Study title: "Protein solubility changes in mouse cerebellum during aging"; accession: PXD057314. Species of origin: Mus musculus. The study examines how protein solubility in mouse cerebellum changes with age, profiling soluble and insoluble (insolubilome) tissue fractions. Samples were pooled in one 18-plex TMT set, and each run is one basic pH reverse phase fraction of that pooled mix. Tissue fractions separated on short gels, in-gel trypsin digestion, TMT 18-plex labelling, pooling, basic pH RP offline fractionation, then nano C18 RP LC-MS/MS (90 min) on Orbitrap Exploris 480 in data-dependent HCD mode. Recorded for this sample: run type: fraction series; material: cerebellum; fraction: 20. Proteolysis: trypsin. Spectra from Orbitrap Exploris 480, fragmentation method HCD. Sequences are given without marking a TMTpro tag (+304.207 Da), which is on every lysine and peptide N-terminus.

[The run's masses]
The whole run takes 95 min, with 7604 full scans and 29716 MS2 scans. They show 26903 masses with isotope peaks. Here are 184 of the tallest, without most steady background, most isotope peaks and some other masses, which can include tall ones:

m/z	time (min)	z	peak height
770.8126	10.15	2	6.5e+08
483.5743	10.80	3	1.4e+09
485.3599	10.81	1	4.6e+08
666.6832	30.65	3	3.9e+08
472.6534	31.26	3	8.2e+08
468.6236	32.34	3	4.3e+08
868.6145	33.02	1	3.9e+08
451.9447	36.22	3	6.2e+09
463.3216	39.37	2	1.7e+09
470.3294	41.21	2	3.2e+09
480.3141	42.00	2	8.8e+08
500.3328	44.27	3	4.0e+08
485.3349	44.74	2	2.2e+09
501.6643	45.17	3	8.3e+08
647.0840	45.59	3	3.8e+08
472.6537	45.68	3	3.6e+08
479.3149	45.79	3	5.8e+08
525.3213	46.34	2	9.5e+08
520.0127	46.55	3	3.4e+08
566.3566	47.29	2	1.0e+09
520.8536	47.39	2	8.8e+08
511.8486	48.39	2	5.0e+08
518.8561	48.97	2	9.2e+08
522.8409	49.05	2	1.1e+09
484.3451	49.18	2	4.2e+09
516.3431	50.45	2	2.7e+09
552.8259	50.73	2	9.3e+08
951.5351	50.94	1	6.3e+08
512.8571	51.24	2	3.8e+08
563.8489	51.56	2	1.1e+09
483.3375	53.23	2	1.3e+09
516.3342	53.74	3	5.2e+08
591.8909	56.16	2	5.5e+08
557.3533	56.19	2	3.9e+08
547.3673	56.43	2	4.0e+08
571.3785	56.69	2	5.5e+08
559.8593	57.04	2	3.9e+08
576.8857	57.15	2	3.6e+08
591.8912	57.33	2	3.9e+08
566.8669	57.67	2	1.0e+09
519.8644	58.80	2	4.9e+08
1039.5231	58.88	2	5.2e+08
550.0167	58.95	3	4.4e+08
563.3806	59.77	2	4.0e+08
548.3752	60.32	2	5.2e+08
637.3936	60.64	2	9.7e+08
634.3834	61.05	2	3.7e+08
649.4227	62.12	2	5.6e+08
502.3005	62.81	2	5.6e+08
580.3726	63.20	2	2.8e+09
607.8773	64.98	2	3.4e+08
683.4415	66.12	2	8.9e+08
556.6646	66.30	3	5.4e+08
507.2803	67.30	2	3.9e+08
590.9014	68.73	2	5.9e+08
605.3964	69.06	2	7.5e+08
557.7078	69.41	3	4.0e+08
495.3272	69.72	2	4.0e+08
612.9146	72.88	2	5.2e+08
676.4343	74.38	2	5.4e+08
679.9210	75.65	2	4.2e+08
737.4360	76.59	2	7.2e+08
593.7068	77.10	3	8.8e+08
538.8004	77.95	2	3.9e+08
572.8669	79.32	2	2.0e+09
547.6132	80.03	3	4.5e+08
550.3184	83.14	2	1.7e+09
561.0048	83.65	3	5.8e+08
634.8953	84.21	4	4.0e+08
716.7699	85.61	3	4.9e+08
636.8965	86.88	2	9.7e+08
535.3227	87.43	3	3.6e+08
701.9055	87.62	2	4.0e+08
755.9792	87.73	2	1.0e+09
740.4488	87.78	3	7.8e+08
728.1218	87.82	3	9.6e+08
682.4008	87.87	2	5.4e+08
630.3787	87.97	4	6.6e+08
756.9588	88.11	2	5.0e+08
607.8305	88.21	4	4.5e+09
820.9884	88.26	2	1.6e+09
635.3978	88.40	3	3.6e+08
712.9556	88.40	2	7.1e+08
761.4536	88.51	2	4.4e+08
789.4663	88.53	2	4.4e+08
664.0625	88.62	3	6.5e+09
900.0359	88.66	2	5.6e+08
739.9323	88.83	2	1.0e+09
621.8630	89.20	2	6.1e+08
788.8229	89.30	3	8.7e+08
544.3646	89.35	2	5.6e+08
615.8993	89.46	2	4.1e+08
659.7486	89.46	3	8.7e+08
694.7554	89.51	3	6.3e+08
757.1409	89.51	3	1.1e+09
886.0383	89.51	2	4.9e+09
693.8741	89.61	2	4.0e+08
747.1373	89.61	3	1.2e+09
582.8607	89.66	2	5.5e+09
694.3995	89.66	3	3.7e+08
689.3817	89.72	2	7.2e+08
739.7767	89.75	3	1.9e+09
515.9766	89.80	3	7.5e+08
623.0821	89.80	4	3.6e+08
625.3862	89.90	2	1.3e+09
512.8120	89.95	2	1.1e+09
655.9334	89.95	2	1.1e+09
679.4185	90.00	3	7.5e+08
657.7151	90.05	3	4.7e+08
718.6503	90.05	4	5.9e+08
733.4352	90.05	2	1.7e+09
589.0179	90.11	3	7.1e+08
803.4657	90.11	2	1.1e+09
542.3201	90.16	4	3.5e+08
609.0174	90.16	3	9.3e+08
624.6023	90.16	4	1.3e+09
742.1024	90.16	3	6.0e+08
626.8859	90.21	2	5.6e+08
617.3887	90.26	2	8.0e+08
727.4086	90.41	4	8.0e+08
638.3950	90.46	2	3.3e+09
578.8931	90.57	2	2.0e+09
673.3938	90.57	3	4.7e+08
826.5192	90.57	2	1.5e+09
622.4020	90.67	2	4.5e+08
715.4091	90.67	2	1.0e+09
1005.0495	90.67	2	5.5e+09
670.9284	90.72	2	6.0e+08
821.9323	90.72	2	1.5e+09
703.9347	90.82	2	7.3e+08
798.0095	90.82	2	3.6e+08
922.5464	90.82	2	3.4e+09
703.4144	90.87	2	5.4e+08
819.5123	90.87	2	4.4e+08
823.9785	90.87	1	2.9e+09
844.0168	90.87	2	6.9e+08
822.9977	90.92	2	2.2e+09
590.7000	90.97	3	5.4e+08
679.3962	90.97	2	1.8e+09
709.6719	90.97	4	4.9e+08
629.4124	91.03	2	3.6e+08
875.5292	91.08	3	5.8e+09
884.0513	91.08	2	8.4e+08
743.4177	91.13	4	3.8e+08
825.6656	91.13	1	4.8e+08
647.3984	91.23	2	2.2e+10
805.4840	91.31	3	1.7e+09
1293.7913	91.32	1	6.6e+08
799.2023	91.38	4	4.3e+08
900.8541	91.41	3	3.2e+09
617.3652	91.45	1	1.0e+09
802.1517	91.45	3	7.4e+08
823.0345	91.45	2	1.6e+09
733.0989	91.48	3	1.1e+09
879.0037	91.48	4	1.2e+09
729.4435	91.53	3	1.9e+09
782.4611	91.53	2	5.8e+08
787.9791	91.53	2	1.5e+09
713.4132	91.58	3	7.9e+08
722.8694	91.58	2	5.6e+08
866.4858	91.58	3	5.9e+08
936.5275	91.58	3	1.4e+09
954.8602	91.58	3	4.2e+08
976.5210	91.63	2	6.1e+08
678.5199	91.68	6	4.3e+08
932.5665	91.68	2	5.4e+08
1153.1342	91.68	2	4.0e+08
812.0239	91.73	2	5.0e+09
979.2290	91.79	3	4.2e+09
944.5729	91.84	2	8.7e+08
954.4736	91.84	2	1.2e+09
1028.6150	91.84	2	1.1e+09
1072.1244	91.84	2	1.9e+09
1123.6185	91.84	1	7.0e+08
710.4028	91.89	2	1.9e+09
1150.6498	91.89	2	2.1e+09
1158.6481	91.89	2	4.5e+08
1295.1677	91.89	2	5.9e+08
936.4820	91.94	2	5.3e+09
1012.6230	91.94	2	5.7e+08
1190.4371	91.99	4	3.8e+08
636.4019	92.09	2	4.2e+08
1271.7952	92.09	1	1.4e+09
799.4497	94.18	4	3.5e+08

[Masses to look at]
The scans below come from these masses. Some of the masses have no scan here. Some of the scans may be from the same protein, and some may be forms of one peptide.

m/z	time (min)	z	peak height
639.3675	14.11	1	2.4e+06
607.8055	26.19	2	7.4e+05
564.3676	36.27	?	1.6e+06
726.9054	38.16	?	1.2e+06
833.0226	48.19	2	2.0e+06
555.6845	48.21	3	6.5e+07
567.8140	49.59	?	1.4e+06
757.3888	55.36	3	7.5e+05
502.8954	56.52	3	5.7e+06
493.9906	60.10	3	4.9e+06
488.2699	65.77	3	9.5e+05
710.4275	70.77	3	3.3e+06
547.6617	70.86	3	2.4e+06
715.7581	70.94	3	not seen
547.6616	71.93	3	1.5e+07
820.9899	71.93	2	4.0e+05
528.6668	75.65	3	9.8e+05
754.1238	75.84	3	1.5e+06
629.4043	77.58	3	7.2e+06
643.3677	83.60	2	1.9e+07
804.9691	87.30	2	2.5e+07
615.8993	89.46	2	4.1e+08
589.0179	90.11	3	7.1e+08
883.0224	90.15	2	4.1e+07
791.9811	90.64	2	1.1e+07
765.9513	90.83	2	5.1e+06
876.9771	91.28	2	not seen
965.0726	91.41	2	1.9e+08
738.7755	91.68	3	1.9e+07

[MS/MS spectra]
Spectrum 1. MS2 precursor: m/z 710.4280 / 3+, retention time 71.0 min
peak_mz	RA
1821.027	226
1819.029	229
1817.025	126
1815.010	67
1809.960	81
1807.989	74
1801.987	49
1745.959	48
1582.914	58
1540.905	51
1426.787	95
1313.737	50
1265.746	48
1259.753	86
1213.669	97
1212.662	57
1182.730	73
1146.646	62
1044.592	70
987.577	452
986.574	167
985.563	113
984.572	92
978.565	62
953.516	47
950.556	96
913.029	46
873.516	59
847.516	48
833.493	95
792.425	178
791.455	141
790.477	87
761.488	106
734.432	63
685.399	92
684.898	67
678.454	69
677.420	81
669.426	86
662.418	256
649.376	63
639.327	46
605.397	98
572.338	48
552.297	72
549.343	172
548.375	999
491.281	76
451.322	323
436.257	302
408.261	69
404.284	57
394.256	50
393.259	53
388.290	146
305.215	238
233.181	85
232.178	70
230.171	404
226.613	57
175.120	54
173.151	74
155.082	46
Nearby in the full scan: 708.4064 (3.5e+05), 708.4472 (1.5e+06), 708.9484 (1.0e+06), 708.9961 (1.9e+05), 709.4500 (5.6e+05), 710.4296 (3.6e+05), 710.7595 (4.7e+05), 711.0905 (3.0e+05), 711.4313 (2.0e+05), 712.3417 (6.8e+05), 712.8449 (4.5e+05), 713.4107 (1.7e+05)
Annotated peaks: tag ion 305.215 | a1 408.261 | b1 436.257 | y1 451.322 | y2 548.375 | b2 549.343 | y3 662.418 | y7 2+ 669.426 | b7 2+ 684.898 | b7 2+ isotope 685.399 | b8 2+ 734.432 | y4 761.488 | b9 2+ 791.455 | b4 792.425 | y10 2+ 847.516
Top candidate: MIQDSGKVNPK (99%)
Source protein: Dedicator of cytokinesis protein 9 (Dock9, Q8BIK4)

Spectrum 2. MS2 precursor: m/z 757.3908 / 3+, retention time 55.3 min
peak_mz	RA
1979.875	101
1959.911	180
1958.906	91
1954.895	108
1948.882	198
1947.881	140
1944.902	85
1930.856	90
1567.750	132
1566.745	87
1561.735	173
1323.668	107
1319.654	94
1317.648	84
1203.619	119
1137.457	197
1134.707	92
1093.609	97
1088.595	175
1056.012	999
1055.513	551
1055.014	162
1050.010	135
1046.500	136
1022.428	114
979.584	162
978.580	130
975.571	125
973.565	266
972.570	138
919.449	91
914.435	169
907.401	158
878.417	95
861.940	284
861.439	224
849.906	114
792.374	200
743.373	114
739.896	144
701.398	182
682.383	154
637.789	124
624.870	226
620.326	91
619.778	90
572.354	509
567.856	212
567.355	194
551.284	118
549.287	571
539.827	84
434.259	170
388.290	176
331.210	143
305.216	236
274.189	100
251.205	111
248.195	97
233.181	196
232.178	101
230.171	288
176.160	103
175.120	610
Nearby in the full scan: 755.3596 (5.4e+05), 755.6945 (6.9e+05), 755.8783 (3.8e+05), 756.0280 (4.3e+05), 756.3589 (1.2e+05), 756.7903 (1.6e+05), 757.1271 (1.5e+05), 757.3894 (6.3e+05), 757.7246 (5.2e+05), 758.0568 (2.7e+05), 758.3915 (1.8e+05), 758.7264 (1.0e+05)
Annotated peaks: y1 175.120 | y2 274.189 | tag ion 305.216 | y3 331.210 | b1 434.259 | b2 549.287 | y8 2+ 567.355 | y8 2+ isotope 567.856 | y6 572.354 | b3 620.326 | y9 2+ 624.870 | y10 2+ 682.383 | y7 701.398 | y11 2+ 739.896 | b5 792.374 | b10 2+ 849.906 | y14 2+ 861.439 | y14 2+ isotope 861.940 | b11 2+ 878.417 | b6 907.401 | b7 1022.428 | b8 1137.457
Top candidate: EDAGDDDDKEGAIGVR (99%)
Source protein: Probable ATP-dependent RNA helicase DDX47 (Ddx47, Q9CWX9)

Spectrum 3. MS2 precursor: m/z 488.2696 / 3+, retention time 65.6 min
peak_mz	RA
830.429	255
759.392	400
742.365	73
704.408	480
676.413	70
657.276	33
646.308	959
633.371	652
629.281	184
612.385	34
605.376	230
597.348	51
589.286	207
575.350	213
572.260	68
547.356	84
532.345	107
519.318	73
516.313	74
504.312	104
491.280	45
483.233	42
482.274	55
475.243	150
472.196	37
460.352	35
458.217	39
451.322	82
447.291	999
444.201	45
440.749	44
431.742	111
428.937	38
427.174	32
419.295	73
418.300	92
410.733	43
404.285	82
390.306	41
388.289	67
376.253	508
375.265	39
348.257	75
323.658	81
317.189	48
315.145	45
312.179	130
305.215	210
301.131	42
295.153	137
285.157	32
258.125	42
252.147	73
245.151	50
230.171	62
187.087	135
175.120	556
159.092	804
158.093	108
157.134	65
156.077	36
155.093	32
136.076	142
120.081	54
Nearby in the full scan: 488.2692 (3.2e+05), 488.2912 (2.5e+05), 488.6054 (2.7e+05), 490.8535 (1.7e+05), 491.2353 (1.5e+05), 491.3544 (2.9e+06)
Annotated peaks: imm. Y 136.076 | y1-NH3 158.093 | imm. W 159.092 | y1 175.120 | int. AW 258.125 | int. LGN 285.157 | y2-NH3 295.153 | int. YH 301.131 | tag ion 305.215 | y2 312.179 | y5-NH3 2+ 315.145 | y5 2+ 323.658 | a1 348.257 | b1 376.253 | a2 419.295 | b2 447.291 | y3-NH3 458.217 | int. GNYH 472.196 | y3 475.243 | y4-NH3 572.260 | y4 589.286 | a3 605.376 | y5-NH3 629.281 | b3 633.371 | y5 646.308 | a4 676.413 | b4 704.408 | y6-NH3 742.365 | y6 759.392 | y7 830.429
Top candidate: AAWALGNYHR (99%)
Source protein: Leukocyte receptor cluster member 8 homolog (Leng8, Q8CBY3)

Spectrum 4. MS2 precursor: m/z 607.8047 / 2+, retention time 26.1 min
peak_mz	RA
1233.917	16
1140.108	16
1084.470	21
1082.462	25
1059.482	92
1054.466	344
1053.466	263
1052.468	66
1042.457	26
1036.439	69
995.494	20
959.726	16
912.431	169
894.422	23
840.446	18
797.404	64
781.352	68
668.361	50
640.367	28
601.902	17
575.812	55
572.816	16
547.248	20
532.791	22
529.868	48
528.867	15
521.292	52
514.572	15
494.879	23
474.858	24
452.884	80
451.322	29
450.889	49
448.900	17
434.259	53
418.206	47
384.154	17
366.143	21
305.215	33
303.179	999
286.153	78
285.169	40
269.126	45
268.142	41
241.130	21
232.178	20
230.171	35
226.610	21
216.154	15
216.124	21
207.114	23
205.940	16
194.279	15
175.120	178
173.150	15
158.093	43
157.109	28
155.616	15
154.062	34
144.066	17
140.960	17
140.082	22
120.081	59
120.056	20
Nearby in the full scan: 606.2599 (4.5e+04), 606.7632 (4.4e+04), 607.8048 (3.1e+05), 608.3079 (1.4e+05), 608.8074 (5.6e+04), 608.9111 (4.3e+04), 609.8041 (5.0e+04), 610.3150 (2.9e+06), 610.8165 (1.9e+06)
Annotated peaks: imm. F 120.081 | y1-H2O 157.109 | y1-NH3 158.093 | y1 175.120 | y2-H2O 285.169 | y2-NH3 286.153 | y2 303.179 | tag ion 305.215 | y3 418.206 | b1 434.259 | b2 521.292 | y4 547.248 | a3 640.367 | b3 668.361 | y6 781.352 | b4 797.404 | b5-H2O 894.422 | b5 912.431
Top candidate: ESFEDQR (99%)
Source protein: CWF19-like protein 2 (Cwf19l2, Q8BG79)

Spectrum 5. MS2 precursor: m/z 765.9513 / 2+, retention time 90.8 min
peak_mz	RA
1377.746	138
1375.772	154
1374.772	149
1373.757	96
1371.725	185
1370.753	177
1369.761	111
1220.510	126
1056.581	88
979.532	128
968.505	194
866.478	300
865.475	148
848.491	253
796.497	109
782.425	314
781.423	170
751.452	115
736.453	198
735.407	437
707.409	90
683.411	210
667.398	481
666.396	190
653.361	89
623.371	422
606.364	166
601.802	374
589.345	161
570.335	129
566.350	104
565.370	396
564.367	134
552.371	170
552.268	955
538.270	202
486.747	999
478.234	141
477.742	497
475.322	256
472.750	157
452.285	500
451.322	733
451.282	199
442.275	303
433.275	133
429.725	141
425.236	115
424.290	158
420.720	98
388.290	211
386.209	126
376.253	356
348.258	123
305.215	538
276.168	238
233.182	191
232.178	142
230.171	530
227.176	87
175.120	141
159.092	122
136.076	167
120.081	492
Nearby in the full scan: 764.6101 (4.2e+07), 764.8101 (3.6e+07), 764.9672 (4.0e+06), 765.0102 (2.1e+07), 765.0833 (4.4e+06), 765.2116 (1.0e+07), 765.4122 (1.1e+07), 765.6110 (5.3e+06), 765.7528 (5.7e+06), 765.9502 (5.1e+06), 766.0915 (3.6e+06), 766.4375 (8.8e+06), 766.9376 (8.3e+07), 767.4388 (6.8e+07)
Annotated peaks: tag ion 305.215 | a1 348.258 | b1 376.253 | y1 451.322 | b2 475.322 | y2 552.371 | b3 606.364 | y3 683.411 | a4 707.409 | b4 735.407 | y4 796.497 | b5 848.491 | b6 979.532 | y6 1056.581
Top candidate: AVMEIMTK (99%)
Source protein: Endophilin-A1 (Sh3gl2, Q62420)

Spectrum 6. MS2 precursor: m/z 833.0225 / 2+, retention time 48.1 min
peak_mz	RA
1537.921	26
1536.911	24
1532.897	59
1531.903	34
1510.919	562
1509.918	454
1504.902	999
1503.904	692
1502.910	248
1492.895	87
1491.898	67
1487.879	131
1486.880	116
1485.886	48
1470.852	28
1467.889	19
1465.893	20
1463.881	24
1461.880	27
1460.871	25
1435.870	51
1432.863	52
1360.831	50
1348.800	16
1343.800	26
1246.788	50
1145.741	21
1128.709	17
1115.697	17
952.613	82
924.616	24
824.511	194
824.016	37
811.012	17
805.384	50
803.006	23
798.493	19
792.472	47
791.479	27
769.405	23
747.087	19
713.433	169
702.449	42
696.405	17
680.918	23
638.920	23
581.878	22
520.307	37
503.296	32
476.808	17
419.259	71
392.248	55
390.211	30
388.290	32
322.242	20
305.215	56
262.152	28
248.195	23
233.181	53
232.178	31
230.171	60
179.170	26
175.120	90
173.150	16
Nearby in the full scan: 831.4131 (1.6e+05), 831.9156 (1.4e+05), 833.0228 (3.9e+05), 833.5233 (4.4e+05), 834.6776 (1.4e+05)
Annotated peaks: y1 175.120 | y2 262.152 | tag ion 305.215 | y3 390.211 | b1 419.259 | y4 503.296 | b2 520.307 | b5 2+ 581.878 | y6-NH3 696.405 | b7 2+ 702.449 | y6 713.433 | p-H2O 2+ 824.016 | p-NH3 2+ 824.511 | a3 924.616 | b3 952.613 | y7-NH3 1128.709 | y7 1145.741 | y8 1246.788
Top candidate: NTKPLLQSR (99%)
Source protein: AP-3 complex subunit beta-2 (Ap3b2, Q9JME5) (or a close relative)

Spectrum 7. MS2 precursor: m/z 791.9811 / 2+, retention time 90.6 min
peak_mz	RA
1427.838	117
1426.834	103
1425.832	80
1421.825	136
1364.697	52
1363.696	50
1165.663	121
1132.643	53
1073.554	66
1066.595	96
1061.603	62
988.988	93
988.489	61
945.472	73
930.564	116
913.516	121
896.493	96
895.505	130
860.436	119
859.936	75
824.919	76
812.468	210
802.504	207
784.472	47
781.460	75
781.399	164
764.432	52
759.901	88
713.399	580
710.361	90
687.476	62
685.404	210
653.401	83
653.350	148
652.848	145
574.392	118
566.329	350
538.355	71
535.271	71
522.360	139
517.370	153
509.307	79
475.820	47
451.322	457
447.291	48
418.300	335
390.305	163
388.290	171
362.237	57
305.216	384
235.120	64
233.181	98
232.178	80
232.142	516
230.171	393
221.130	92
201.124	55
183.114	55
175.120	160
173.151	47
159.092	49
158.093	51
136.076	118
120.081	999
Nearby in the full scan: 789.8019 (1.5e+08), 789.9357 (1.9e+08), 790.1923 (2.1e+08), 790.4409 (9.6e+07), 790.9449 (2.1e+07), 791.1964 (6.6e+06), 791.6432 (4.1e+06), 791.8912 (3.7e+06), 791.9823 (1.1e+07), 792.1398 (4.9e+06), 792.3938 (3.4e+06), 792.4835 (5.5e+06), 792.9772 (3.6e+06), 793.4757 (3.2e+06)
Annotated peaks: tag ion 305.216 | a1 390.305 | b1 418.300 | y1 451.322 | b2 517.370 | y2 522.360 | b3 574.392 | y3 653.401 | b4 687.476 | y4-NH3 764.432 | y4 781.460 | b5 802.504 | y5 896.493 | b6 930.564 | b7 1061.603 | y7 1066.595 | b8 1132.643 | y8 1165.663
Top candidate: IVGLDQMAK (99%)
Source protein: Myosin-11 (Myh11, O08638)

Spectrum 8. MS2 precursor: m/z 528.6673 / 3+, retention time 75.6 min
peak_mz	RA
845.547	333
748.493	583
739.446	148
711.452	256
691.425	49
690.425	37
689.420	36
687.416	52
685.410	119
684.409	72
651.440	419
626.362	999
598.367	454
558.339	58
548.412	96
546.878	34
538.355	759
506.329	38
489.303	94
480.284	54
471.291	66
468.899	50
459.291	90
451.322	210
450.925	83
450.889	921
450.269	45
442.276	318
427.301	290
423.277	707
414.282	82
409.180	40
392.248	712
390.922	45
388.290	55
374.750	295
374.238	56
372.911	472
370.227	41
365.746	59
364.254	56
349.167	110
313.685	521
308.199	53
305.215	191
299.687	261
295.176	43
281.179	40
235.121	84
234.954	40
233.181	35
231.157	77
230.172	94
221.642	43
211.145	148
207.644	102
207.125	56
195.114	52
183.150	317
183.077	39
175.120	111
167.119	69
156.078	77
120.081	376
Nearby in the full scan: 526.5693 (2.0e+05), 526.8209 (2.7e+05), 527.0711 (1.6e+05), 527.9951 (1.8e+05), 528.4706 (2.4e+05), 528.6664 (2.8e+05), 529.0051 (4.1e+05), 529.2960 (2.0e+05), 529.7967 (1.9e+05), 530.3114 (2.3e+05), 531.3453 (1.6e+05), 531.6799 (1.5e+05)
Annotated peaks: int. PP-CO 167.119 | int. LP-CO 183.150 | int. PP 195.114 | int. PH-CO 207.125 | int. LP 211.145 | int. PH 235.121 | tag ion 305.215 | int. LPP 308.199 | b3 2+ 313.685 | a1 364.254 | y4-H2O 2+ 365.746 | b4 2+ 370.227 | y4 2+ 374.750 | b1 392.248 | y5 2+ 423.277 | y1 451.322 | b2-H2O 471.291 | b2 489.303 | y2 538.355 | b8-H2O 2+ 558.339 | a3 598.367 | b3 626.362 | y3 651.440 | a4 711.452 | b4 739.446 | y4 748.493 | y5 845.547
Top candidate: SPHLPPLSK (99%)
Source protein: OCIA domain-containing protein 2 (Ociad2, Q9D8W7)

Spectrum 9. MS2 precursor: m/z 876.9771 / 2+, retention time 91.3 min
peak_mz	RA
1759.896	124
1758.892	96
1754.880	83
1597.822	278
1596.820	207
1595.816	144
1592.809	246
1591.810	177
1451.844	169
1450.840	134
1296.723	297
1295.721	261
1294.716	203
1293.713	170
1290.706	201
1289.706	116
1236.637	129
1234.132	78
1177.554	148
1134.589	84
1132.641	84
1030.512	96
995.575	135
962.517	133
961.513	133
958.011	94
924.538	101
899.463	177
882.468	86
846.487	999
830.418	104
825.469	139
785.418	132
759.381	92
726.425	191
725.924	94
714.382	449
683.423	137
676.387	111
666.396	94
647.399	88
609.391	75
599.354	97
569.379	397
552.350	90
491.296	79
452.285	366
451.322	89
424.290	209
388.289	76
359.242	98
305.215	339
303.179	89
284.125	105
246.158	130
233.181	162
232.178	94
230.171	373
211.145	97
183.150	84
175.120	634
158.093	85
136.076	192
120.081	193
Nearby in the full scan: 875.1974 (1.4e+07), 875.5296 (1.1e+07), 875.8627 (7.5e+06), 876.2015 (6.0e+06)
Annotated peaks: imm. F 120.081 | y1-NH3 158.093 | y1 175.120 | y2 303.179 | tag ion 305.215 | b1 491.296 | y8-NH3 899.463 | y10 1134.589
Top candidate: WQAFQAVVSEQR (90%)
Source protein: Spectrin beta chain (Sptb, Q3UGX2)

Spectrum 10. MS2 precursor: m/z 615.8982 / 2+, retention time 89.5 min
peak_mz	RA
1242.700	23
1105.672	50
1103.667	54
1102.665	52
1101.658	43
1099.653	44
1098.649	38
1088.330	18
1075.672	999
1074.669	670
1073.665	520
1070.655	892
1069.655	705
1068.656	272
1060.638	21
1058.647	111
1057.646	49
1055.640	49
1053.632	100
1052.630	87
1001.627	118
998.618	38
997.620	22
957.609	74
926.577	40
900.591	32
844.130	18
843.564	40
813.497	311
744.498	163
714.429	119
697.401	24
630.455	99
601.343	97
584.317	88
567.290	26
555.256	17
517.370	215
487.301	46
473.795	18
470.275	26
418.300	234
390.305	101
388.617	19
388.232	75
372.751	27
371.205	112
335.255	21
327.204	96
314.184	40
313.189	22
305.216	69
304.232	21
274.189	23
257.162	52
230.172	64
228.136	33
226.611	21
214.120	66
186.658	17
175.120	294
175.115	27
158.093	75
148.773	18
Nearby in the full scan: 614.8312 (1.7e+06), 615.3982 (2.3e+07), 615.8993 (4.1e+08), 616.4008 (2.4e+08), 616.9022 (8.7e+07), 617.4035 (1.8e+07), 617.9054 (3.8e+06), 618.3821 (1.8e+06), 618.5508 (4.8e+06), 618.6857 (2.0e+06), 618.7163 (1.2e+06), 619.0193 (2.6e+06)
Annotated peaks: y1-NH3 158.093 | y1 175.120 | int. VGG 214.120 | y2-NH3 257.162 | y2 274.189 | tag ion 305.216 | int. VGGV 313.189 | y3-NH3 314.184 | int. VIN 327.204 | y4-NH3 371.205 | y4 388.232 | a1 390.305 | b1 418.300 | y5-NH3 470.275 | y5 487.301 | b2 517.370 | y6-NH3 584.317 | y6 601.343 | b3 630.455 | y7-NH3 697.401 | y7 714.429 | b4 744.498 | y8 813.497 | b5 843.564 | b6 900.591 | b7 957.609
Top candidate: IVINVGGVR (99%)
Source protein: Voltage-gated potassium channel KCNC3 (Kcnc3, Q63959)

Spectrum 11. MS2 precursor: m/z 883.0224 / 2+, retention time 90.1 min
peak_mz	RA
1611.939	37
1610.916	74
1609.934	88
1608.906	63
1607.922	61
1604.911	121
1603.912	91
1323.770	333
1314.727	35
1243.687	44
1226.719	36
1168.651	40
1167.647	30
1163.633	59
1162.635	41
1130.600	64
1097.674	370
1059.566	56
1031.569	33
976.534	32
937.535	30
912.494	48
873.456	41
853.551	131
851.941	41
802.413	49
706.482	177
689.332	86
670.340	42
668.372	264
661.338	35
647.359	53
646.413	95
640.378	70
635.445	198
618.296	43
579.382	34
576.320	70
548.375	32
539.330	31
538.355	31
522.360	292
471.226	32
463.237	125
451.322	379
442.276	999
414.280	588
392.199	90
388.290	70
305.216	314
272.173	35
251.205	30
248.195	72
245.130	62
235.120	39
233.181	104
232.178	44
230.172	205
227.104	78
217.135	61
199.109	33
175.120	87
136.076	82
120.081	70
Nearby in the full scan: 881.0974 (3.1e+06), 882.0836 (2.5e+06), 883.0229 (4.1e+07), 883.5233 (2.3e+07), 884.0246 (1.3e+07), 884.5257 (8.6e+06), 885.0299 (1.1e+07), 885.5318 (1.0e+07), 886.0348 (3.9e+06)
Annotated peaks: imm. F 120.081 | int. PE-CO 199.109 | int. PF-CO 217.135 | int. PE 227.104 | int. PF 245.130 | tag ion 305.216 | int. PFF 392.199 | a1 414.280 | b1 442.276 | y1 451.322 | int. PFFA 463.237 | int. PEPF 471.226 | y2 522.360 | b2 539.330 | int. PFFAL 576.320 | int. PEPFF 618.296 | y3 635.445 | a3 640.378 | int. PFFALA 647.359 | b3 668.372 | int. PEPFFA 689.332 | y4 706.482 | y5 853.551 | b5 912.494 | a6 1031.569 | b6 1059.566 | y7 1097.674 | b7 1130.600 | y8 1226.719 | b8 1243.687 | b9 1314.727 | y9 1323.770
Top candidate: HPEPFFALAK (99%)
Source protein: NAD-dependent protein deacetylase sirtuin-2 (Sirt2, Q8VDQ8)

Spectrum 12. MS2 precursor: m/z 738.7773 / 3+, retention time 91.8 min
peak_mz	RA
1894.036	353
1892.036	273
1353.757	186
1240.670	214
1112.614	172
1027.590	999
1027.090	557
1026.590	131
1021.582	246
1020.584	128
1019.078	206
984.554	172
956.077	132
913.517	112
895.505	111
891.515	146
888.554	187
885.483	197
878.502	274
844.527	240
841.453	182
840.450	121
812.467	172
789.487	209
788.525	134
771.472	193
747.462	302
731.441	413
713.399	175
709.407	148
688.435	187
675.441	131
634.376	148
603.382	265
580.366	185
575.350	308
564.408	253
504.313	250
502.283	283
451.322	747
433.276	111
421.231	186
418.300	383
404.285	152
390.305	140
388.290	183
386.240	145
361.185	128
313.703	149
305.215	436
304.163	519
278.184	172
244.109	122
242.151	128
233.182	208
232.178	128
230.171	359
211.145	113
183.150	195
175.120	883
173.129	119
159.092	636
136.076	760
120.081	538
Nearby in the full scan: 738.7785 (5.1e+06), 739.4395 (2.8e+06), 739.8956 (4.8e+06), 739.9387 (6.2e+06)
Annotated peaks: y1 175.120 | y2 304.163 | tag ion 305.215 | b1 433.276 | b2 504.313 | b3 603.382 | b4 731.441 | b5 844.527 | y7-NH3 885.483 | y15 2+ 891.515 | b14 2+ 956.077 | y8-NH3 984.554 | y9-NH3 1112.614 | y10-NH3 1240.670 | y11-NH3 1353.757
Top candidate: QAVQILQQVTVRLEER (90%)
Source protein: Endophilin-A1 (Sh3gl2, Q62420)

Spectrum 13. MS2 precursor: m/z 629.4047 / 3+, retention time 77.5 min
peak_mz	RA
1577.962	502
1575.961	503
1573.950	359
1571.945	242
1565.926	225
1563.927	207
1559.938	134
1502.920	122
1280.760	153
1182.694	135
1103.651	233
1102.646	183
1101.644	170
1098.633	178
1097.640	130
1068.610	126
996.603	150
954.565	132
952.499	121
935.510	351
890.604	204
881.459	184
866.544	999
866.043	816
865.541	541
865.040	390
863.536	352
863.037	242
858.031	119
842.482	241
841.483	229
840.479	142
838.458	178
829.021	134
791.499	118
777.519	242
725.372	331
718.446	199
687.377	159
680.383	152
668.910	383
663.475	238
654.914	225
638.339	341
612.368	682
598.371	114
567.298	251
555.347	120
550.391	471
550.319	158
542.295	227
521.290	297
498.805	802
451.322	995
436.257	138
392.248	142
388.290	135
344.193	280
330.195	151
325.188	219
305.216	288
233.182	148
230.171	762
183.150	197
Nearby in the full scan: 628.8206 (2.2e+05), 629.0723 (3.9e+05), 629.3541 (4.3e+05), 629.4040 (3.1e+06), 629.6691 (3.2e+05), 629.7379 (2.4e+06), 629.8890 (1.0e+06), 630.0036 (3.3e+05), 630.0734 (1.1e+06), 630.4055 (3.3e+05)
Annotated peaks: tag ion 305.216 | b1 392.248 | y1 451.322 | b4 2+ 498.805 | y2 550.391 | b5 2+ 555.347 | b6 2+ 612.368 | y3 663.475 | b7 2+ 668.910 | b8 2+ 718.446 | y4 777.519 | y5 890.604 | b4 996.603
Top candidate: SKGDINLVK (99%)
Source protein: Bone morphogenetic protein receptor type-2 (Bmpr2, O35607)
Likely interfering peptide: MMLSGGAPLSPQTHR (3+), giving b2 567.298 | y5 638.339 | b3 680.383 | y6 725.372 | y7 838.458 | b6 881.459 | y8 935.510 | b7 952.499

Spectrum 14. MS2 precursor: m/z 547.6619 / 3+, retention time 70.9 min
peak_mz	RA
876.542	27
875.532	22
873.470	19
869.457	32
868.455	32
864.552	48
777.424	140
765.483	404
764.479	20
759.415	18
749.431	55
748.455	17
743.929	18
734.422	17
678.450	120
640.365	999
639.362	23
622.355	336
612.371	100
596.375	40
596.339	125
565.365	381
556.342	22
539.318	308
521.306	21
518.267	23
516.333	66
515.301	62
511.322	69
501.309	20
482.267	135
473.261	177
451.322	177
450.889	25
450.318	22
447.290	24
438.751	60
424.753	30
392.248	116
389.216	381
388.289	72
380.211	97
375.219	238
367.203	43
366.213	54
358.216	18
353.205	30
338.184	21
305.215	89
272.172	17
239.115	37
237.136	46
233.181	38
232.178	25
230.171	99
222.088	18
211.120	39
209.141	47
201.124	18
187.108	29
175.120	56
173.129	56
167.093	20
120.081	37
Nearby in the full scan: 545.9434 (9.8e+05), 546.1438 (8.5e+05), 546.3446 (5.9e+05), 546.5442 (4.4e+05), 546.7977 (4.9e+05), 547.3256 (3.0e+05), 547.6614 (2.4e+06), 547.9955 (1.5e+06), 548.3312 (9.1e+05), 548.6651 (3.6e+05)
Annotated peaks: imm. F 120.081 | int. SI-CO 173.129 | int. VS 187.108 | int. SI 201.124 | int. HV-CO 209.141 | int. TH-CO 211.120 | int. HV 237.136 | int. TH 239.115 | tag ion 305.215 | int. THV 338.184 | b4-H2O 2+ 380.211 | b4 2+ 389.216 | b1 392.248 | b5 2+ 438.751 | y1 451.322 | b6-H2O 2+ 473.261 | b6 2+ 482.267 | y6 2+ 501.309 | a2 511.322 | b2-H2O 521.306 | b2 539.318 | y2 565.365 | a3 612.371 | b3-H2O 622.355 | b3 640.365 | y3 678.450 | y4-NH3 748.455 | a4 749.431 | b4-H2O 759.415 | y4 765.483 | b4 777.424 | y5 864.552
Top candidate: SFTHVSINK (99%)
Source protein: Leucine-rich glioma-inactivated protein 1 (Lgi1, Q9JIA1)

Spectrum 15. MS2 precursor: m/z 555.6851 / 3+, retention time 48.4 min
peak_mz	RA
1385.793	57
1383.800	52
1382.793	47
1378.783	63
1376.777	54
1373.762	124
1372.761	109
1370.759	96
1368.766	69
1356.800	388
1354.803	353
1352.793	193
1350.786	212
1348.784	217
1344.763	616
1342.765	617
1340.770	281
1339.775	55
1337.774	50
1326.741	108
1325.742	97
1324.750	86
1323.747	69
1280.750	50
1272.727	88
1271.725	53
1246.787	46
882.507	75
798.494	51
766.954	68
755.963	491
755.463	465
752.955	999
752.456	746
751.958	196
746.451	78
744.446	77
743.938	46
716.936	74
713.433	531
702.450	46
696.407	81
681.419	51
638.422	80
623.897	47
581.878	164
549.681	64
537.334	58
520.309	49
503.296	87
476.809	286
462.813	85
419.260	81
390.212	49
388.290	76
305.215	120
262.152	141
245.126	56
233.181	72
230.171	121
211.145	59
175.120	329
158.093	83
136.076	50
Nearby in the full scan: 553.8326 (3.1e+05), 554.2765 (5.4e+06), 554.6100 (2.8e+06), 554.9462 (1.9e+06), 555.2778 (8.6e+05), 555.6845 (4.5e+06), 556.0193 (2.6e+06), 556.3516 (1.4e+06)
The same neutral mass as scan 6, in a different charge state and at about the same time. Recurring here: that scan's b5 2+, b7 2+, y1, y2, y3, y4, y6 and y8.
Annotated peaks: y1-NH3 158.093 | y1 175.120 | y2-NH3 245.126 | y2 262.152 | tag ion 305.215 | y3 390.212 | b1 419.260 | b3 2+ 476.809 | y4 503.296 | b2 520.309 | p-H2O 3+ 549.681 | b5 2+ 581.878 | y8 2+ 623.897 | b6 2+ 638.422 | y6-NH3 696.407 | b7 2+ 702.450 | y6 713.433 | y8 1246.787
Top candidate: NTKPLLQSR (99%)
Source protein: AP-3 complex subunit beta-2 (Ap3b2, Q9JME5) (or a close relative)

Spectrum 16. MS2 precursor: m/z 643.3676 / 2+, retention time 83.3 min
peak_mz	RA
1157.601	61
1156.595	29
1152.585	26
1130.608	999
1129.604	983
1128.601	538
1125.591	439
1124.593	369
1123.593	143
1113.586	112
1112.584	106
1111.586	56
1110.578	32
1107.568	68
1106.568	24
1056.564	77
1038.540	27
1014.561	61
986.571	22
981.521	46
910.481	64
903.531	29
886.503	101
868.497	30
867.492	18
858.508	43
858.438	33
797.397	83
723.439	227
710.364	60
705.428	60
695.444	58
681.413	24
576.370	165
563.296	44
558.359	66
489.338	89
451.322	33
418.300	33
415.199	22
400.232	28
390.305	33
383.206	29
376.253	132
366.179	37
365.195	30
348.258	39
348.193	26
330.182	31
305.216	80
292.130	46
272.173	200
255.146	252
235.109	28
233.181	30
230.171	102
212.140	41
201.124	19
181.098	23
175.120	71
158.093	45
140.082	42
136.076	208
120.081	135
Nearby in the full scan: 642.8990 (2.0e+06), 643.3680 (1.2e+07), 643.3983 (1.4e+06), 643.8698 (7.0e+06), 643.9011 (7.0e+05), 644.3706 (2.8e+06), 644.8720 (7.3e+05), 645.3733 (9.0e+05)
Annotated peaks: imm. F 120.081 | imm. Y 136.076 | y1-NH3 158.093 | y1 175.120 | y2-NH3 255.146 | y2 272.173 | tag ion 305.216 | int. LSF-H2O 330.182 | int. LSF 348.193 | a1 348.258 | b1 376.253 | y3-NH3 383.206 | y3 400.232 | b2 489.338 | b3-H2O 558.359 | y4 563.296 | b3 576.370 | a4 695.444 | b4-H2O 705.428 | y5 710.364 | b4 723.439 | y6 797.397 | a5 858.508 | b5-H2O 868.497 | b5 886.503 | y7 910.481 | a6 986.571 | b6 1014.561
Top candidate: ALSFYQPR (99%)
Source protein: Pregnancy zone protein (Pzp, Q61838)

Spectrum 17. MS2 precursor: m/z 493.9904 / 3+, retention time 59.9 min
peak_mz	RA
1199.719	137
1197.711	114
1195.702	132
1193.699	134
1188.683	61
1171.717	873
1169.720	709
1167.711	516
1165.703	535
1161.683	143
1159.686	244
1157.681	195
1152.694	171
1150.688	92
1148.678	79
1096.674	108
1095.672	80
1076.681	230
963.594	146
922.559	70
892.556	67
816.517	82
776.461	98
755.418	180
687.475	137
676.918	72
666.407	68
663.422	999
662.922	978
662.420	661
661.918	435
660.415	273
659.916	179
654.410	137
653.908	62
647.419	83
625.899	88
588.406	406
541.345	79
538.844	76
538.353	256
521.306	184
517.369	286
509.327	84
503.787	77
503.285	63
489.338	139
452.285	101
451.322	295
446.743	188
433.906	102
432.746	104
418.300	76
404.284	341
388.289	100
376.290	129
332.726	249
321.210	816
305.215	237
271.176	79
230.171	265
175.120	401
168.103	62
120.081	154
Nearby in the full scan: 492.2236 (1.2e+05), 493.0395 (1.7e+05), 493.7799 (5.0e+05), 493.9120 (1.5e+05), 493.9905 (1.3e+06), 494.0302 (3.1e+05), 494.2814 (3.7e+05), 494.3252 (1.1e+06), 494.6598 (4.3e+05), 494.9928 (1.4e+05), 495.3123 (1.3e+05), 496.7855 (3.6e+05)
Annotated peaks: y1 175.120 | tag ion 305.215 | y3 2+ 332.726 | a1 376.290 | b1 404.284 | b2 517.369 | y7 2+ 538.844 | b3 588.406 | y3-NH3 647.419 | b4 687.475 | y4-NH3 776.461 | b5 816.517 | y5 892.556 | y6 963.594 | y7 1076.681
Top candidate: VLAVEGKR (99%)
Source protein: Spectrin beta chain (Sptb, Q3UGX2)

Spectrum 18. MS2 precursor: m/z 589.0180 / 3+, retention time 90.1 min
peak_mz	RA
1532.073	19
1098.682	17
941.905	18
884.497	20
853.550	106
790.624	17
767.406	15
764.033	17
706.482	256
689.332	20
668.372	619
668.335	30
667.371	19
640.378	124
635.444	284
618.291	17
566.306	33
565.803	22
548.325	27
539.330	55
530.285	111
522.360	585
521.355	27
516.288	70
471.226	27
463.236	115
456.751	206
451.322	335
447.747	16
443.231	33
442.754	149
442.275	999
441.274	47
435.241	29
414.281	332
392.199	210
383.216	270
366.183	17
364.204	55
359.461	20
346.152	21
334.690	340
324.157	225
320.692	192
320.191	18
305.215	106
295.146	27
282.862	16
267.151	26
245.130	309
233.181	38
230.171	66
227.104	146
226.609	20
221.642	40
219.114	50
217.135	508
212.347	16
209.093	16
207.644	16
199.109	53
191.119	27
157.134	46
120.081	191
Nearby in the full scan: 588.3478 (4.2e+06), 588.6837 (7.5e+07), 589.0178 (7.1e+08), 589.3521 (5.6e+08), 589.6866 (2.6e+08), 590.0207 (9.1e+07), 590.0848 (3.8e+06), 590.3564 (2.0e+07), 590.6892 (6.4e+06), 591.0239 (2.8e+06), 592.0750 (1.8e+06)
The same neutral mass as scan 11, in a different charge state and at about the same time. Recurring here: scan 11's b1, b2, b3, y1, y2, y3, y4 and y5.
Annotated peaks: imm. F 120.081 | int. FA-CO 191.119 | int. PE-CO 199.109 | int. PE-H2O 209.093 | int. PF-CO 217.135 | int. FA 219.114 | b1 2+ 221.642 | int. PE 227.104 | int. PF 245.130 | int. FF-CO 267.151 | int. FF 295.146 | tag ion 305.215 | int. PEP 324.157 | b3 2+ 334.690 | int. FFA 366.183 | b4 2+ 383.216 | int. PFF 392.199 | a1 414.281 | b1 442.275 | b5-H2O 2+ 447.747 | y1 451.322 | b5 2+ 456.751 | int. PFFA 463.236 | int. PEPF 471.226 | y2 522.360 | b6 2+ 530.285 | b2 539.330 | b7 2+ 565.803 | y3 635.444 | a3 640.378 | b3 668.372 | int. PEPFFA 689.332 | y4 706.482 | y5 853.550
Top candidate: HPEPFFALAK (99%)
Source protein: NAD-dependent protein deacetylase sirtuin-2 (Sirt2, Q8VDQ8)

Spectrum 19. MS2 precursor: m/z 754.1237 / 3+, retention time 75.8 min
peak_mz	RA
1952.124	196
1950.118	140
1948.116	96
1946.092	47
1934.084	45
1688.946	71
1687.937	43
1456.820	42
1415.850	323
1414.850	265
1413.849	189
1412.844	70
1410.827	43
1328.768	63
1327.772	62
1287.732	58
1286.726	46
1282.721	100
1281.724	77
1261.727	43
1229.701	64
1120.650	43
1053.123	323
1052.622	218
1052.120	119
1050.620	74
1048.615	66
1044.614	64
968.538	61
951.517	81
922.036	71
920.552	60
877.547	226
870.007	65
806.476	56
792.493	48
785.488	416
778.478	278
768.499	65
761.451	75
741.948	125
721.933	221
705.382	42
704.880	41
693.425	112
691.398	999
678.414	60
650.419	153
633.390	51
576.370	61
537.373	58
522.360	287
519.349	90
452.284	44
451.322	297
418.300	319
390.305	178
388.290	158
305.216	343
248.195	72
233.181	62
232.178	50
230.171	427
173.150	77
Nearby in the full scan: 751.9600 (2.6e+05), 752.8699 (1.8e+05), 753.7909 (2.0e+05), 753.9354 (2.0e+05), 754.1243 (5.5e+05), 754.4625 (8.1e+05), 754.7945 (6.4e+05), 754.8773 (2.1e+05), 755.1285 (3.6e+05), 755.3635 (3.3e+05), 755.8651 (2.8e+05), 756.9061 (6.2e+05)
Annotated peaks: tag ion 305.216 | a1 390.305 | b1 418.300 | y1 451.322 | b2 519.349 | y2 522.360 | b3 576.370 | y3-NH3 633.390 | y3 650.419 | b4 691.398 | int. PYK 693.425 | b8 2+ 741.948 | y4-NH3 761.451 | y4 778.478 | y8 2+ 785.488 | int. PYKV 792.493 | b10 2+ 870.007 | y5 877.547 | int. PYKVQ 920.552 | y11 2+ 922.036 | b6 951.517 | int. PYKVQQ 1048.615
Top candidate: ITGDPYKVQQAK (99%)
Source protein: Far upstream element-binding protein 1 (Fubp1, Q91WJ8)

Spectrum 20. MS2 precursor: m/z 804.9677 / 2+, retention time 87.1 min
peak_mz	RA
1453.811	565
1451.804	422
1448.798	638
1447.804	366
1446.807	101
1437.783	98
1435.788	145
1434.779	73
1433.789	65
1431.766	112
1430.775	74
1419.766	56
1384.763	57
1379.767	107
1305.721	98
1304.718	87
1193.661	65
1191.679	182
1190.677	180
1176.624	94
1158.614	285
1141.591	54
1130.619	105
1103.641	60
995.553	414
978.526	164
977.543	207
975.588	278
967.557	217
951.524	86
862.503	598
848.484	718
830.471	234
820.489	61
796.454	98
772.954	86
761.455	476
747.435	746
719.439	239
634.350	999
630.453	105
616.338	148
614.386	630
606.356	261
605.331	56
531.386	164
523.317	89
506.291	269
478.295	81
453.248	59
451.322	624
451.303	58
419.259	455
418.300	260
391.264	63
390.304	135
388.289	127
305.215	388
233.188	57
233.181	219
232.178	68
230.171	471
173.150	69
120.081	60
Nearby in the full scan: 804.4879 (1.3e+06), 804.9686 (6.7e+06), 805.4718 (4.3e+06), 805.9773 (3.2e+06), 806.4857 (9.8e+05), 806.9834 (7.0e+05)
Annotated peaks: imm. F 120.081 | tag ion 305.215 | a1 391.264 | b1 419.259 | y1 451.322 | a2 478.295 | b2 506.291 | a3 606.356 | y2 614.386 | b3-H2O 616.338 | b3 634.350 | a4 719.439 | b4 747.435 | y3 761.455 | p-NH3 2+ 796.454 | a5 820.489 | b5-H2O 830.471 | b5 848.484 | y4 862.503 | a6 967.557 | y5 975.588 | b6-H2O 977.543 | b6-NH3 978.526 | b6 995.553 | y6 1103.641 | a7 1130.619 | b7-NH3 1141.591 | b7 1158.614 | y7 1190.677 | y7 isotope 1191.679
Top candidate: NSQLTFYK (99%)
Source protein: Spectrin beta chain (Sptb, Q3UGX2)

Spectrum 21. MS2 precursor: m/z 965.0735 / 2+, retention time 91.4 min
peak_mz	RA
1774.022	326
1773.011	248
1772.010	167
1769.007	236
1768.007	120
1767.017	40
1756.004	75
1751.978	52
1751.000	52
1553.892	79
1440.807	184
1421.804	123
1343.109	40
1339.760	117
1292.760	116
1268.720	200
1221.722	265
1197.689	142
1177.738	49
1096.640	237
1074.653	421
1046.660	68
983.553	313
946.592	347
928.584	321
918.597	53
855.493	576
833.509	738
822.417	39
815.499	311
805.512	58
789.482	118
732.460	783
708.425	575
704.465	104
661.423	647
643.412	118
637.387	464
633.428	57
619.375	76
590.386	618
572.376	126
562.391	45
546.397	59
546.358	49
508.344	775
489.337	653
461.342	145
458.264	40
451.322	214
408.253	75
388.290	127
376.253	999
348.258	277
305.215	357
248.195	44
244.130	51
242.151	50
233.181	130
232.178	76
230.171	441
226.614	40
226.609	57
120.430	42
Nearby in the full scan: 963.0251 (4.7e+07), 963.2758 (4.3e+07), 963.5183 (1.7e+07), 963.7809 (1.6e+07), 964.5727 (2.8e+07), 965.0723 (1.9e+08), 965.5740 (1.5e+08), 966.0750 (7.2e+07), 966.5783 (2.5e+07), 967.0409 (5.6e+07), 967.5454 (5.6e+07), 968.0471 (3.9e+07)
Annotated peaks: int. LQ 242.151 | int. TAA 244.130 | tag ion 305.215 | a1 348.258 | b1 376.253 | y1 451.322 | a2 461.342 | b2 489.337 | y2 508.344 | a3 562.391 | b3-H2O 572.376 | b3 590.386 | y3-H2O 619.375 | a4 633.428 | y3 637.387 | b4-H2O 643.412 | b4 661.423 | a5 704.465 | y4 708.425 | b5 732.460 | a6 805.512 | b6-H2O 815.499 | b6 833.509 | y5 855.493 | a7 918.597 | b7-H2O 928.584 | b7 946.592 | y6 983.553 | a8 1046.660 | b8 1074.653 | y7 1096.640 | y8 1197.689 | b9 1221.722 | y9 1268.720 | b10 1292.760 | y10 1339.760 | b11 1421.804 | y11 1440.807 | y12 1553.892
Top candidate: AITAATLQFAEGK (99%)
Source protein: Spectrin beta chain (Sptb, Q3UGX2)

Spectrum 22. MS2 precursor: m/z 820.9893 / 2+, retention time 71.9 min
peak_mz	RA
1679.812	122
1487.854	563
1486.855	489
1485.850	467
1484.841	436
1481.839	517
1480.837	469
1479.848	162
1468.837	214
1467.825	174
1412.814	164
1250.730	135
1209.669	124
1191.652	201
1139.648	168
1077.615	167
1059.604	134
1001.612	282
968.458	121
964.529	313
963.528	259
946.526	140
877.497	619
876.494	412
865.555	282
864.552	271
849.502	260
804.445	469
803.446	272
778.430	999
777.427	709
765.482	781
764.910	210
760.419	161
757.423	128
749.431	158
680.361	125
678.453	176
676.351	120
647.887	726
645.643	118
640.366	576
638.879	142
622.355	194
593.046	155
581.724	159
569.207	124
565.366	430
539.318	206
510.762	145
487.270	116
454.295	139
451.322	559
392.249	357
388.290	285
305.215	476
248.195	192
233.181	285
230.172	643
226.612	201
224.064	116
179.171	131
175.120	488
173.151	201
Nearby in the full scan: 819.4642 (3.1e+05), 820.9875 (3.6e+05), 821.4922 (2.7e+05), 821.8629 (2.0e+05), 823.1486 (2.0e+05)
Same neutral mass as scan 14, at another charge. Shared peaks include scan 14's b2, b3, b4, y1, y2, y3, y4 and y5.
Annotated peaks: tag ion 305.215 | b1 392.249 | y1 451.322 | b2 539.318 | y2 565.366 | b3-H2O 622.355 | b3 640.366 | y3 678.453 | a4 749.431 | y4 765.482 | b4 777.427 | y5 864.552 | y5 isotope 865.555 | b5 876.494 | b6 963.528 | b6 isotope 964.529 | y6 1001.612
Top candidate: SFTHVSINK (99%)
Source protein: Leucine-rich glioma-inactivated protein 1 (Lgi1, Q9JIA1)

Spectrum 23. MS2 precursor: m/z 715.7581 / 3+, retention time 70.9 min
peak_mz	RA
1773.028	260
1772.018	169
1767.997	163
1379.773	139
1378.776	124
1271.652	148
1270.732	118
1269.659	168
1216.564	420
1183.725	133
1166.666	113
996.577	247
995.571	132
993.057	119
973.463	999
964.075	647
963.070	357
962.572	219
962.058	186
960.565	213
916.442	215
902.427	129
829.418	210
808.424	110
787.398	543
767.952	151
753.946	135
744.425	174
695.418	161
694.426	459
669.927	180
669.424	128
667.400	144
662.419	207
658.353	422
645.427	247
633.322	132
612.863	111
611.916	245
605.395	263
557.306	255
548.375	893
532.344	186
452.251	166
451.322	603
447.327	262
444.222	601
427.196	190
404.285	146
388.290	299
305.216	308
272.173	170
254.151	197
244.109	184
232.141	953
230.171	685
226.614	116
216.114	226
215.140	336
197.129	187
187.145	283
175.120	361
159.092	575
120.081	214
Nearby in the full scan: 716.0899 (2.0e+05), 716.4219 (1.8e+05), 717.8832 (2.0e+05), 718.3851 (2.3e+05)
Relative to scan 1, this peptide measures about 15.99 Da heavier. Recurring here: that scan's y1, y2, y3 and y7 2+. Moved by the same mass: scan 1's b1 to 452.251, b4 to 808.424.
Annotated peaks: tag ion 305.216 | y1 451.322 | b1 452.251 | y2 548.375 | y3 662.419 | y7 2+ 669.424 | y7 2+ isotope 669.927 | p-CH4SO 3+ 694.426 | b4-CH4SO 744.425 | b4 808.424
Top candidate: M(+15.99)IQDSGKVNPK (90%)
Source protein: Dedicator of cytokinesis protein 9 (Dock9, Q8BIK4)

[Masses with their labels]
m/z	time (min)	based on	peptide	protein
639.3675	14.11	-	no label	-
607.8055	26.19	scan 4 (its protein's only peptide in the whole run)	ESFEDQR	Cwf19l2 (rests on one peptide)
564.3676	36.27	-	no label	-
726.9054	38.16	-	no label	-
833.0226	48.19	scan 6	NTKPLLQSR	Ap3b2 (or a close relative)
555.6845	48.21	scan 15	NTKPLLQSR	Ap3b2 (or a close relative)
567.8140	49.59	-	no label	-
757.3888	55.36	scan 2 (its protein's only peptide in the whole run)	EDAGDDDDKEGAIGVR	Ddx47 (rests on one peptide)
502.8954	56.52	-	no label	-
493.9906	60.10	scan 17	VLAVEGKR	Sptb
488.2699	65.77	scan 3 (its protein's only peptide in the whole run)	AAWALGNYHR	Leng8 (rests on one peptide)
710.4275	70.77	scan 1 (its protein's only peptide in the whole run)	MIQDSGKVNPK	Dock9 (rests on one peptide)
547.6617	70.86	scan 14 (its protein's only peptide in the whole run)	SFTHVSINK	Lgi1 (rests on one peptide)
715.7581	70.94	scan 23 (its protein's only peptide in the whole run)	M(+15.99)IQDSGKVNPK	Dock9 (rests on one peptide)
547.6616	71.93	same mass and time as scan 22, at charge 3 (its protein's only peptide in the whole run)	SFTHVSINK	Lgi1 (rests on one peptide)
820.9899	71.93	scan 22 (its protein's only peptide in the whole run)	SFTHVSINK	Lgi1 (rests on one peptide)
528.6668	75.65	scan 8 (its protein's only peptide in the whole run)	SPHLPPLSK	Ociad2 (rests on one peptide)
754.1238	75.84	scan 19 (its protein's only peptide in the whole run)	ITGDPYKVQQAK	Fubp1 (rests on one peptide)
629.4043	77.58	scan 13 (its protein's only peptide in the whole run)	SKGDINLVK	Bmpr2 (rests on one peptide)
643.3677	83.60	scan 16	ALSFYQPR	Pzp
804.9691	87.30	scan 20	NSQLTFYK	Sptb
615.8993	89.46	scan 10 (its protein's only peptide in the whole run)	IVINVGGVR	Kcnc3 (rests on one peptide)
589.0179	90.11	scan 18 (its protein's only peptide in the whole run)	HPEPFFALAK	Sirt2 (rests on one peptide)
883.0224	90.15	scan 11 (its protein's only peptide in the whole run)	HPEPFFALAK	Sirt2 (rests on one peptide)
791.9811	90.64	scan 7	IVGLDQMAK	Myh11
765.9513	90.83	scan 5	AVMEIMTK	Sh3gl2
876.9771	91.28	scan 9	WQAFQAVVSEQR	Sptb
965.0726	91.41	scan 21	AITAATLQFAEGK	Sptb
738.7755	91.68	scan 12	QAVQILQQVTVRLEER	Sh3gl2

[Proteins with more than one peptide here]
- Scans 5 and 12: 2 peptides of Endophilin-A1 (Sh3gl2, Q62420). These scans cover residues 46-53 and 228-243 of its 352 residues.
- Scans 9, 17, 20 and 21: 4 peptides of Spectrin beta chain (Sptb, Q3UGX2). These scans cover residues 282-289, 586-598, 936-947 and 2213-2220 of its 2329 residues.